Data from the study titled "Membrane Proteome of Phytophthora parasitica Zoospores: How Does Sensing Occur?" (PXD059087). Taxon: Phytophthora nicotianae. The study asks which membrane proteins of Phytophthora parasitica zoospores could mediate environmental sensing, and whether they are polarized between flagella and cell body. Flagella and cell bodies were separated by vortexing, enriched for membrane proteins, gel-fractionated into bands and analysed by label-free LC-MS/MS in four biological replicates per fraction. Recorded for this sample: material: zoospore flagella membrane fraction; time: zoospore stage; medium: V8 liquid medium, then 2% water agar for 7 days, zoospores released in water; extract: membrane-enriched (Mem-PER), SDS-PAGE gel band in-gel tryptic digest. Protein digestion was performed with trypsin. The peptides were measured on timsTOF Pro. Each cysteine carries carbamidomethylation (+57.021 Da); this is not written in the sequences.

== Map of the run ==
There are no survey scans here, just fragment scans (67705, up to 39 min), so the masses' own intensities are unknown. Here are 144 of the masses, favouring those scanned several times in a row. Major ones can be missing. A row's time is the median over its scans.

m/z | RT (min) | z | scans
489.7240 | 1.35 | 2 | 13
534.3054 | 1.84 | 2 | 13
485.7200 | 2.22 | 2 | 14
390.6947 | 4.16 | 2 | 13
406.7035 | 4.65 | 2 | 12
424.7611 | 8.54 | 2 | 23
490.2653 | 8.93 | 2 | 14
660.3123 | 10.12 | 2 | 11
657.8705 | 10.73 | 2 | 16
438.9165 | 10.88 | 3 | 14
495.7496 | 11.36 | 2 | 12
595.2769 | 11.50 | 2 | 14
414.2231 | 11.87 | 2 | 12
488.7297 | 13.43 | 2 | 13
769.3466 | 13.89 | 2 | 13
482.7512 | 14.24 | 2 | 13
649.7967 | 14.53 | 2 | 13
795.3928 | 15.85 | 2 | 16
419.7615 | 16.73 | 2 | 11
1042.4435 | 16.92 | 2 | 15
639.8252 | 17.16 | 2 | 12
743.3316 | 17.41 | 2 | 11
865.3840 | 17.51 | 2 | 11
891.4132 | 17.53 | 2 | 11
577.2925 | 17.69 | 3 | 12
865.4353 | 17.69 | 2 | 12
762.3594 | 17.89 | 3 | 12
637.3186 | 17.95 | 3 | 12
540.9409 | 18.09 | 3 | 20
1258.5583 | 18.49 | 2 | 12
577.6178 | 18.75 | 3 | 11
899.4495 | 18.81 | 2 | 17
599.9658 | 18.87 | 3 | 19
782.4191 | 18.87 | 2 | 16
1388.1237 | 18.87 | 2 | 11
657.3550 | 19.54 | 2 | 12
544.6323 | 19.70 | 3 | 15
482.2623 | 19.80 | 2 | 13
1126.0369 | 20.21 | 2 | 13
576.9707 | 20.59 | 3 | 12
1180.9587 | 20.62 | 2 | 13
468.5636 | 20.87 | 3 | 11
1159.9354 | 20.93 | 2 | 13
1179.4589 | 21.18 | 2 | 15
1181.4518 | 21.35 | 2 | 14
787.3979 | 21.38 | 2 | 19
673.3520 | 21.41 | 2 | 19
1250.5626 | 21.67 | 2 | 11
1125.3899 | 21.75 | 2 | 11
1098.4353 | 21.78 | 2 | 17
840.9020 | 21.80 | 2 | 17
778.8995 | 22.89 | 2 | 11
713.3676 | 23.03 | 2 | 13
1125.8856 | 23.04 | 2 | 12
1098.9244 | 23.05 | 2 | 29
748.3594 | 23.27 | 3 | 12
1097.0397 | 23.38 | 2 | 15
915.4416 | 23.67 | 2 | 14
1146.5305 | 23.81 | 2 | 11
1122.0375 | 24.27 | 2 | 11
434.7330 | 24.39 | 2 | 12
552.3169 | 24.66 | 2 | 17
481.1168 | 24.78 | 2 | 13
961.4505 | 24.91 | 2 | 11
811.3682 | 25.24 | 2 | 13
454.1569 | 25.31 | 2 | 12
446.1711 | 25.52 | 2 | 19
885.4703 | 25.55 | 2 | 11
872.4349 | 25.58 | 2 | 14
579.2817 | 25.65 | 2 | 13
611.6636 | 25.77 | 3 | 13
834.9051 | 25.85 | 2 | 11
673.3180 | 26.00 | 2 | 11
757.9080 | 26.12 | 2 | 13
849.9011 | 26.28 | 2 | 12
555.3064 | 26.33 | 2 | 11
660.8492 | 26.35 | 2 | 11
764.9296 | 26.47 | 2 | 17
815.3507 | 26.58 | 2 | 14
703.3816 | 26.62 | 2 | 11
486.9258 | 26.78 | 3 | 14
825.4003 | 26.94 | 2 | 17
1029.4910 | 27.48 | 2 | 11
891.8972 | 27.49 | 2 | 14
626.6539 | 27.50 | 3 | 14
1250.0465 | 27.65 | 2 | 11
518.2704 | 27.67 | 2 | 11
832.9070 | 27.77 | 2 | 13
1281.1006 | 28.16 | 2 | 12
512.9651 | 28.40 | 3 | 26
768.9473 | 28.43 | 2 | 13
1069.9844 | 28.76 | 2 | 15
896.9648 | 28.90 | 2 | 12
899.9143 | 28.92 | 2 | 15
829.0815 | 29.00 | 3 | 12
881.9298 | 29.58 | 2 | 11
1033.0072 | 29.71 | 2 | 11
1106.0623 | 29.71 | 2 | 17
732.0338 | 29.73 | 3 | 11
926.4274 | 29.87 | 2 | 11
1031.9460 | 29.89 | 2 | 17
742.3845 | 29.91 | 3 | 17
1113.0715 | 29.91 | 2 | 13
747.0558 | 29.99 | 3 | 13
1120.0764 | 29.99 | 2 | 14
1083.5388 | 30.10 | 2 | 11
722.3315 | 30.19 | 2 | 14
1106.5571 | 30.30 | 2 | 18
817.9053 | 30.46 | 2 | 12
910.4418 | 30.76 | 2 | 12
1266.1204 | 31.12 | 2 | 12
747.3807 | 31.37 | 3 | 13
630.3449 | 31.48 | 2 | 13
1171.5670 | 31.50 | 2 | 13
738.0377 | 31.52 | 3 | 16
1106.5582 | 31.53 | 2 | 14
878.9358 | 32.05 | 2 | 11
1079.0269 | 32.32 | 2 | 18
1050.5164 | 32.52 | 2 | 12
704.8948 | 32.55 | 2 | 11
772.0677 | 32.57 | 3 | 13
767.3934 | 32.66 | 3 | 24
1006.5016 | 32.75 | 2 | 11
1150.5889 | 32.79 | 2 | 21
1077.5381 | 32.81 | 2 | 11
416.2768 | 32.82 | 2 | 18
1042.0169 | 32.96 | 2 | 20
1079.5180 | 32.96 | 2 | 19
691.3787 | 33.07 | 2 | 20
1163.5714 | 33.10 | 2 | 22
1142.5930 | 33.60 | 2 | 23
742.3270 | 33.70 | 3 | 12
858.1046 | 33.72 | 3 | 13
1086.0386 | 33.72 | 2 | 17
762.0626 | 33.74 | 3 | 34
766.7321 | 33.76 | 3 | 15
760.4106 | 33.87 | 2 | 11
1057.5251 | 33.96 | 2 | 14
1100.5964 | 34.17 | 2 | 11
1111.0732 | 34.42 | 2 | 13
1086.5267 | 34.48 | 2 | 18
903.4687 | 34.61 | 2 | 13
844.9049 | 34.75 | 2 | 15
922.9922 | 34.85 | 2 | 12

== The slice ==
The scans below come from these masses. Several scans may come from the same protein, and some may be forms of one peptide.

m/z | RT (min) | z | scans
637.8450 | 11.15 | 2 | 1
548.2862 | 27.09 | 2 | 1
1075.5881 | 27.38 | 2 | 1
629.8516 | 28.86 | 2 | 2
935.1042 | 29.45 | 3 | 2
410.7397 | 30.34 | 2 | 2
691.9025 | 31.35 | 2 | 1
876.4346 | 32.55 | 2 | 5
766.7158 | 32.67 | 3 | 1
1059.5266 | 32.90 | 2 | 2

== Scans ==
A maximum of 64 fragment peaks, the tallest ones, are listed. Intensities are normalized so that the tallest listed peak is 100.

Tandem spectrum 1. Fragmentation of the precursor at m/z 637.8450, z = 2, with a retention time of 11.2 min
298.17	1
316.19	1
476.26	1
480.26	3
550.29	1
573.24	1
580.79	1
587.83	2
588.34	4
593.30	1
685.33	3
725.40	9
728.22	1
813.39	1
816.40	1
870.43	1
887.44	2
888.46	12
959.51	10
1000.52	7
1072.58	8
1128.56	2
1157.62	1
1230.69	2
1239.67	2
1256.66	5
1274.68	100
Proposed peptide: TTIAYHEALQK 0.99
Protein: feruloyl esterase (L917_08727, W2L6H9)
Assigned peaks:
| m/z | ion |
|---|---|
| 1274.68 | precursor |
| 888.46 | y7 |
| 959.51 | y8 |
| 725.40 | y6 |
| 1072.58 | y9 |
| 1000.52 | b9 |
| 588.34 | y5 |
| 480.26 | y8++ |
| 1128.56 | b10 |
| 887.44 | b8 |
| 298.17 | b3-H2O |
| 316.19 | b3 |
| 816.40 | b7 |
| 550.29 | b5 |

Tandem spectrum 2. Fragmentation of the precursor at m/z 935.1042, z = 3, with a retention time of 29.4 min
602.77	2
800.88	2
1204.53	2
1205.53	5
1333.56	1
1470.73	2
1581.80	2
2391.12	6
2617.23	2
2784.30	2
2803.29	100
Proposed peptide: EGPEPGPISNHELLEPGFDTGEDPNR 0.60
Protein: DUSP domain-containing protein (L914_00047, W2PAS1), if the peptide is right
Assigned peaks:
| m/z | ion |
|---|---|
| 2803.29 | precursor |
| 2391.12 | y22 |
| 2617.23 | y24 |
| 1204.53 | y11 |
| 1470.73 | b14 |
| 602.77 | y11++ |
| 1333.56 | y12 |

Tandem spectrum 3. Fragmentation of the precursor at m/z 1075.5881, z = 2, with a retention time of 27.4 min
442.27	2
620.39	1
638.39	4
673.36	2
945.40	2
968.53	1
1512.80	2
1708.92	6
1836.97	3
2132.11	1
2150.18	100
Proposed peptide: LTVQPVPTSATSPVVSPSSAPK 0.60
Protein: DUSP domain-containing protein (L914_00047, W2PAS1), if the peptide is right
Assigned peaks:
| m/z | ion |
|---|---|
| 2150.18 | precursor |
| 1708.92 | y18 |
| 638.39 | b6 |
| 1836.97 | y19 |
| 1512.80 | y16 |
| 673.36 | y7 |
| 442.27 | b4 |
| 620.39 | b6-H2O |
| 968.53 | y10 |

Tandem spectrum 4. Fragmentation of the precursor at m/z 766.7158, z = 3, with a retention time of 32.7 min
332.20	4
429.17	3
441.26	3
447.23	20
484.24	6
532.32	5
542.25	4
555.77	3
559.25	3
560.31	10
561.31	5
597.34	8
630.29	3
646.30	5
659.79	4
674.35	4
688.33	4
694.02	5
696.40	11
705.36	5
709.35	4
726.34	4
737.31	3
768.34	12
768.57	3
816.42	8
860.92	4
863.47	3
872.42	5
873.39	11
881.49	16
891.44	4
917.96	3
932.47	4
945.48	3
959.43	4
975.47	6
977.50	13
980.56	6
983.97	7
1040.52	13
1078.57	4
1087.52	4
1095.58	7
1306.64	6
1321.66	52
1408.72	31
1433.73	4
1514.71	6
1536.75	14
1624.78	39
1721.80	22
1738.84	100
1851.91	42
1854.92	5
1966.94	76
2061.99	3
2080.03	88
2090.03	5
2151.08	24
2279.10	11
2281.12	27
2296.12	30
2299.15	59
Proposed peptide: FALDINSESPEDVNAVLHEAK 0.99
Protein: DUSP domain-containing protein (L914_00047, W2PAS1)
Assigned peaks:
| m/z | ion |
|---|---|
| 1738.84 | y16 |
| 2080.03 | y19 |
| 1966.94 | y18 |
| 1321.66 | y12 |
| 1851.91 | y17 |
| 1624.78 | y15 |
| 1408.72 | y13 |
| 2151.08 | y20 |
| 1721.80 | y16-NH3 |
| 447.23 | b4 |
| 881.49 | y8 |
| 1040.52 | y19++ |
| 873.39 | b8-NH3 |
| 696.40 | y6 |
| 560.31 | b5 |
| 597.34 | y5 |
| 1095.58 | y10 |
| 983.97 | y18++ |
| 484.24 | y4 |
| 980.56 | y9 |
| 975.47 | y18-NH3++ |
| 532.32 | a5 |
| 694.02 | y19+++ |
| 872.42 | b8-H2O |
| 959.43 | b9-H2O |
| 674.35 | b6 |
| 1078.57 | y10-NH3 |
| 860.92 | y16-H2O++ |
| 332.20 | b3 |
| 917.96 | y17-NH3++ |
| 863.47 | y8-H2O |
| 2061.99 | y19-H2O |

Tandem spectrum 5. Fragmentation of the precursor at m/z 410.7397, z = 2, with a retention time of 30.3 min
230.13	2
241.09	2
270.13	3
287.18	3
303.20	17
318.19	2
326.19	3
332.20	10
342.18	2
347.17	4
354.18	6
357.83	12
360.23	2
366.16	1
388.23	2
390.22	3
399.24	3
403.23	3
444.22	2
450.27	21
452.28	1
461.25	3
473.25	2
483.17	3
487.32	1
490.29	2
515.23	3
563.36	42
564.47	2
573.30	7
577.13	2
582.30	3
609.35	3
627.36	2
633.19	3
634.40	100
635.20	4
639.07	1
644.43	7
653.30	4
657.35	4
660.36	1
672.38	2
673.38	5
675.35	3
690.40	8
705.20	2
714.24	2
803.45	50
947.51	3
Proposed peptide: WALFVGK 0.95
Protein: DUSP domain-containing protein (L914_00047, W2PAS1)
Assigned peaks:
| m/z | ion |
|---|---|
| 634.40 | y6 |
| 563.36 | y5 |
| 450.27 | y4 |
| 303.20 | y3 |
| 332.20 | ALF internal |
| 230.13 | a2 |

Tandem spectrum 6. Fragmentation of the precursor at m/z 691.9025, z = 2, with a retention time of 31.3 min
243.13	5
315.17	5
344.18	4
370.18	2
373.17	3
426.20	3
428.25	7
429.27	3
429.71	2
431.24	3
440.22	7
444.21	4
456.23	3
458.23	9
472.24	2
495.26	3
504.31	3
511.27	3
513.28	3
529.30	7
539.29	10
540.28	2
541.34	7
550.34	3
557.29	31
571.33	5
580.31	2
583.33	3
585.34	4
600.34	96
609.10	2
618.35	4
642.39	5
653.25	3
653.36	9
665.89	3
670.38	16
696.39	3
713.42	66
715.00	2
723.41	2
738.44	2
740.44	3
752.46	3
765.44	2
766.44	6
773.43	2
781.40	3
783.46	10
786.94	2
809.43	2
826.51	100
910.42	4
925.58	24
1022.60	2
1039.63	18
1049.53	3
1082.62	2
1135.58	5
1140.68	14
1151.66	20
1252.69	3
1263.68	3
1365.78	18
Proposed peptide: LETNVLLPLNEK 0.99
Protein: Dynamin N-terminal domain-containing protein (L914_19174, W2HZ16)
Assigned peaks:
| m/z | ion |
|---|---|
| 826.51 | y7 |
| 600.34 | y5 |
| 713.42 | y6 |
| 557.29 | b5 |
| 925.58 | y8 |
| 1039.63 | y9 |
| 670.38 | b6 |
| 1140.68 | y10 |
| 539.29 | b5-H2O |
| 783.46 | b7 |
| 458.23 | b4 |
| 428.25 | TNVL internal |
| 440.22 | b4-H2O |
| 529.30 | a5 |
| 766.44 | b7-NH3 |
| 315.17 | TNV internal |
| 243.13 | b2 |
| 642.39 | a6 |
| 344.18 | b3 |
| 444.21 | ETNV internal |
| 1252.69 | y11-NH3 |
| 696.39 | y6-NH3 |
| 373.17 | y3-NH3 |
| 1022.60 | y9-NH3 |

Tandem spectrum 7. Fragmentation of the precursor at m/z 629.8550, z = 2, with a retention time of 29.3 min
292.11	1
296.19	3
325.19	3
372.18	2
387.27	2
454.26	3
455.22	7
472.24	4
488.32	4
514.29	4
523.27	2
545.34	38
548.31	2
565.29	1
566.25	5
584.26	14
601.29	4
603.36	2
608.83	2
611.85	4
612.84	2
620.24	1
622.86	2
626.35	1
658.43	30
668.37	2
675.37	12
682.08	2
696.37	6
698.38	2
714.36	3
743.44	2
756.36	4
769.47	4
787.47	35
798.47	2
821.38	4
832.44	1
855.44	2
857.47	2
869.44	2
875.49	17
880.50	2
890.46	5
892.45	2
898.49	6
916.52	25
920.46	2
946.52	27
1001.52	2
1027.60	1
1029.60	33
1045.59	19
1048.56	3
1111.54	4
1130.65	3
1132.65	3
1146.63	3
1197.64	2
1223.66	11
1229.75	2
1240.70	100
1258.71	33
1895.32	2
Proposed peptide: QTLEEIGTVLR 0.99
Protein: DUSP domain-containing protein (L914_00047, W2PAS1)
Assigned peaks:
| m/z | ion |
|---|---|
| 545.34 | y5 |
| 787.47 | y7 |
| 1258.71 | precursor |
| 1029.60 | y9 |
| 658.43 | y6 |
| 916.52 | y8 |
| 584.26 | b5-NH3 |
| 455.22 | b4-NH3 |
| 898.49 | y8-H2O |
| 601.29 | b5 |
| 488.32 | y4 |
| 769.47 | y7-H2O |
| 472.24 | b4 |
| 325.19 | b3-H2O |
| 1130.65 | y10 |
| 714.36 | b6 |
| 372.18 | LEE internal |
| 387.27 | y3 |
Probable co-eluting peptide: LTVASLTELNAK/2 at m/z 630.36, with y6 675.37, y8 875.49, y9 946.52, y10 1045.59

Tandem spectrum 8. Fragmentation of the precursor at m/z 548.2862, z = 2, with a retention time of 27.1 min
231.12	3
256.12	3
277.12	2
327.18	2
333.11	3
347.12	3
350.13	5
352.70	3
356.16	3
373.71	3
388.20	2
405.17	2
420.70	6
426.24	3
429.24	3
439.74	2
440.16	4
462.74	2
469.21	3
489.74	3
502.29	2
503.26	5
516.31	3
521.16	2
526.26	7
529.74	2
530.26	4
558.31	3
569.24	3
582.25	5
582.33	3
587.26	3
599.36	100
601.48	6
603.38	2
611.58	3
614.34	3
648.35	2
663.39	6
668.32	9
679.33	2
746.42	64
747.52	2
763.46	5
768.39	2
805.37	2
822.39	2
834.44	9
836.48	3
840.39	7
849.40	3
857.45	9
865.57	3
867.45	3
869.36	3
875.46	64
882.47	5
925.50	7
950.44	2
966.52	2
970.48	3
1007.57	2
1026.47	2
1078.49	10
Proposed peptide: GYEFPEVVR 0.90
Protein: Dynamin N-terminal domain-containing protein (L914_19174, W2HZ16)
Assigned peaks:
| m/z | ion |
|---|---|
| 599.36 | y5 |
| 875.46 | y7 |
| 746.42 | y6 |
| 857.45 | y7-H2O |
| 350.13 | b3 |
| 373.71 | y6++ |
| 582.33 | y5-NH3 |
| 502.29 | y4 |
| 277.12 | EF internal |

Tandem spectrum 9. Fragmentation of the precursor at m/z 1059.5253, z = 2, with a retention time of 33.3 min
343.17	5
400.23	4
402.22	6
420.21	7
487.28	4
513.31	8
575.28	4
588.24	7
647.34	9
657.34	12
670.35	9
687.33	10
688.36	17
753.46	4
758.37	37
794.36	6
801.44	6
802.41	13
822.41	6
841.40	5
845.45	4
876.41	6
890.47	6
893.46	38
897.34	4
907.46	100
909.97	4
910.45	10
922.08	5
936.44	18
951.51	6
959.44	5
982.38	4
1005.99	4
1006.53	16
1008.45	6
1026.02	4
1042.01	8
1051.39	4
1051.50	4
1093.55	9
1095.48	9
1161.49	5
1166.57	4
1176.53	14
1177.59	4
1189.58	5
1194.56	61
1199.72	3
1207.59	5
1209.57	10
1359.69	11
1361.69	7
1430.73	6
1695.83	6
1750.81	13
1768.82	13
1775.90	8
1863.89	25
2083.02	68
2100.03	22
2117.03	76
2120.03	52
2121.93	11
Proposed peptide: DVQSTGVAPTDDGFTIIAPGR at M+1 0.25
Protein: Dynamin N-terminal domain-containing protein (L914_19174, W2HZ16), if the peptide is right
Assigned peaks:
| m/z | ion |
|---|---|
| 758.37 | b8 |
| 1359.69 | y13 |
| 687.33 | b7 |
| 513.31 | y5 |
| 1430.73 | y14 |
| 343.17 | b3 |
| 400.23 | y4 |

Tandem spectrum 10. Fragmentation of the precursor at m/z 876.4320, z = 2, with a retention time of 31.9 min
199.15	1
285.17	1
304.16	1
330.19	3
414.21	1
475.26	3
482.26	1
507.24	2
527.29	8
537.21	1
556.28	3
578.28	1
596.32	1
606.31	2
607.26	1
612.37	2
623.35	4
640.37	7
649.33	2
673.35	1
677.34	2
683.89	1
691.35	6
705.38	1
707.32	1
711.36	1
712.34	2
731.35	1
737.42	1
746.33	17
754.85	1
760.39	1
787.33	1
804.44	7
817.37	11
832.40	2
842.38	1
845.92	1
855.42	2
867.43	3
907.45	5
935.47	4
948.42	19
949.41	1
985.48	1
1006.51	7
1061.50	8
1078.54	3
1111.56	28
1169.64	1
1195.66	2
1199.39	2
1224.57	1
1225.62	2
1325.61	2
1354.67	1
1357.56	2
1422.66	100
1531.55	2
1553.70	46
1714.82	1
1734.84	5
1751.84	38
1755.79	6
Proposed peptide: VVMPTYIMAPTEDER 0.90
Protein: Dynein light chain (L914_21087, W2M4M1)
Assigned peaks:
| m/z | ion |
|---|---|
| 1422.66 | y12 |
| 1553.70 | y13 |
| 1751.84 | precursor |
| 948.42 | y8 |
| 746.33 | y6 |
| 817.37 | y7 |
| 1061.50 | y9 |
| 804.44 | b7 |
| 1006.51 | b9 |
| 691.35 | b6 |
| 935.47 | b8 |
| 475.26 | PTYI internal |
| 867.43 | precursor-H2O++ |
| 330.19 | b3 |
| 677.34 | PTYIMA internal |
| 1325.61 | y11 |
| 673.35 | b6-H2O |
| 1224.57 | y10 |
| 199.15 | b2 |

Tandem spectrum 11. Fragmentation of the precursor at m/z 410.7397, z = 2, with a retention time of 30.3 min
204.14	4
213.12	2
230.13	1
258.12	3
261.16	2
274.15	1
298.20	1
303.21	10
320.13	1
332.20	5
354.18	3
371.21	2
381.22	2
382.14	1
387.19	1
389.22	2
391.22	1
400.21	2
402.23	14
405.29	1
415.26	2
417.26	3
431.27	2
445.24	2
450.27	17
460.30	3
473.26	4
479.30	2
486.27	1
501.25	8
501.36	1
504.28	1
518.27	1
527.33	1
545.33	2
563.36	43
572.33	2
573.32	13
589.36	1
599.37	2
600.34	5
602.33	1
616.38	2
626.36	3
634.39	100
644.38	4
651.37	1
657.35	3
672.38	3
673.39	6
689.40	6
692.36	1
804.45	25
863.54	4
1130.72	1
Same precursor as scan 5 and at about the same time. Recurring here: that scan's y3, y4, y5 and y6.
Proposed peptide: WALFVGK 0.99
Protein: DUSP domain-containing protein (L914_00047, W2PAS1)
Assigned peaks:
| m/z | ion |
|---|---|
| 634.39 | y6 |
| 563.36 | y5 |
| 450.27 | y4 |
| 402.23 | precursor-NH3++ |
| 303.21 | y3 |
| 332.20 | ALF internal |
| 204.14 | y2 |
| 258.12 | b2 |
| 371.21 | b3 |
| 261.16 | LF internal |
| 431.27 | ALFV internal |
| 518.27 | b4 |
| 230.13 | a2 |

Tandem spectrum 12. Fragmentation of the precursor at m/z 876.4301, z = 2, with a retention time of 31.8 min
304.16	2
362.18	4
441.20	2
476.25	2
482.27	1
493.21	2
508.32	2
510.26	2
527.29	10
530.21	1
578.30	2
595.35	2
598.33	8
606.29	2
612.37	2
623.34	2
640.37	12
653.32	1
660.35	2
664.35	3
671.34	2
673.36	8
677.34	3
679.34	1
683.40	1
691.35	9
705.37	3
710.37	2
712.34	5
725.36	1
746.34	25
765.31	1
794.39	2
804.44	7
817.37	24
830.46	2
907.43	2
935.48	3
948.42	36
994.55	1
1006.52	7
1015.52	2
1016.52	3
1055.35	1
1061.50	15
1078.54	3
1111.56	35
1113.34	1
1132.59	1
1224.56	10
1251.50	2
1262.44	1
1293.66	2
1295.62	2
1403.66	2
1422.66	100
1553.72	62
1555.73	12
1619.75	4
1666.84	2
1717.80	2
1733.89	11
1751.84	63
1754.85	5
The same precursor as scan 10 and at about the same time. The peaks in common include that scan's b9, y6, y7, y8, y9, y10, y12 and y13.
Proposed peptide: VVMPTYIMAPTEDER 0.99
Protein: Dynein light chain (L914_21087, W2M4M1)
Assigned peaks:
| m/z | ion |
|---|---|
| 1422.66 | y12 |
| 1751.84 | precursor |
| 1553.72 | y13 |
| 948.42 | y8 |
| 746.34 | y6 |
| 817.37 | y7 |
| 1061.50 | y9 |
| 1224.56 | y10 |
| 691.35 | b6 |
| 804.44 | b7 |
| 1006.52 | b9 |
| 677.34 | PTYIMA internal |
| 935.48 | b8 |
| 606.29 | PTYIM internal |
| 493.21 | MPTY internal |
| 304.16 | y2 |
| 530.21 | y4-H2O |

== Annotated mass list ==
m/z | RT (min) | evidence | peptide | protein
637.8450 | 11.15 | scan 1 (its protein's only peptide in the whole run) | TTIAYHEALQK | feruloyl esterase (W2L6H9) (rests on one peptide)
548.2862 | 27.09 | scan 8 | GYEFPEVVR | Dynamin N-terminal domain-containing protein (W2HZ16)
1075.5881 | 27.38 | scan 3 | LTVQPVPTSATSPVVSPSSAPK (uncertain) | DUSP domain-containing protein (W2PAS1), if the peptide is right
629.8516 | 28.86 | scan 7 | QTLEEIGTVLR | DUSP domain-containing protein (W2PAS1)
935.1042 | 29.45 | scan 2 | EGPEPGPISNHELLEPGFDTGEDPNR (uncertain) | DUSP domain-containing protein (W2PAS1), if the peptide is right
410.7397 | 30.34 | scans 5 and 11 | WALFVGK | DUSP domain-containing protein (W2PAS1)
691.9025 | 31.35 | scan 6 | LETNVLLPLNEK | Dynamin N-terminal domain-containing protein (W2HZ16)
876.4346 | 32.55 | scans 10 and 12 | VVMPTYIMAPTEDER | Dynein light chain (W2M4M1)
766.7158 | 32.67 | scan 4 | FALDINSESPEDVNAVLHEAK | DUSP domain-containing protein (W2PAS1)
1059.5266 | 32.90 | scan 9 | DVQSTGVAPTDDGFTIIAPGR at M+1 (only a guess) | Dynamin N-terminal domain-containing protein (W2HZ16), if the peptide is right

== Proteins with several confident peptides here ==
- Scans 4, 5, 7 and 11: 3 peptides of DUSP domain-containing protein (L914_00047, W2PAS1). These scans cover residues 118-128, 408-414 and 480-500 of its 519 residues. Scans 2 and 3 may belong here too.
- Scans 6 and 8: 2 peptides of Dynamin N-terminal domain-containing protein (L914_19174, W2HZ16). These scans cover residues 65-76 and 229-237 of its 542 residues. Scan 9 may belong here too.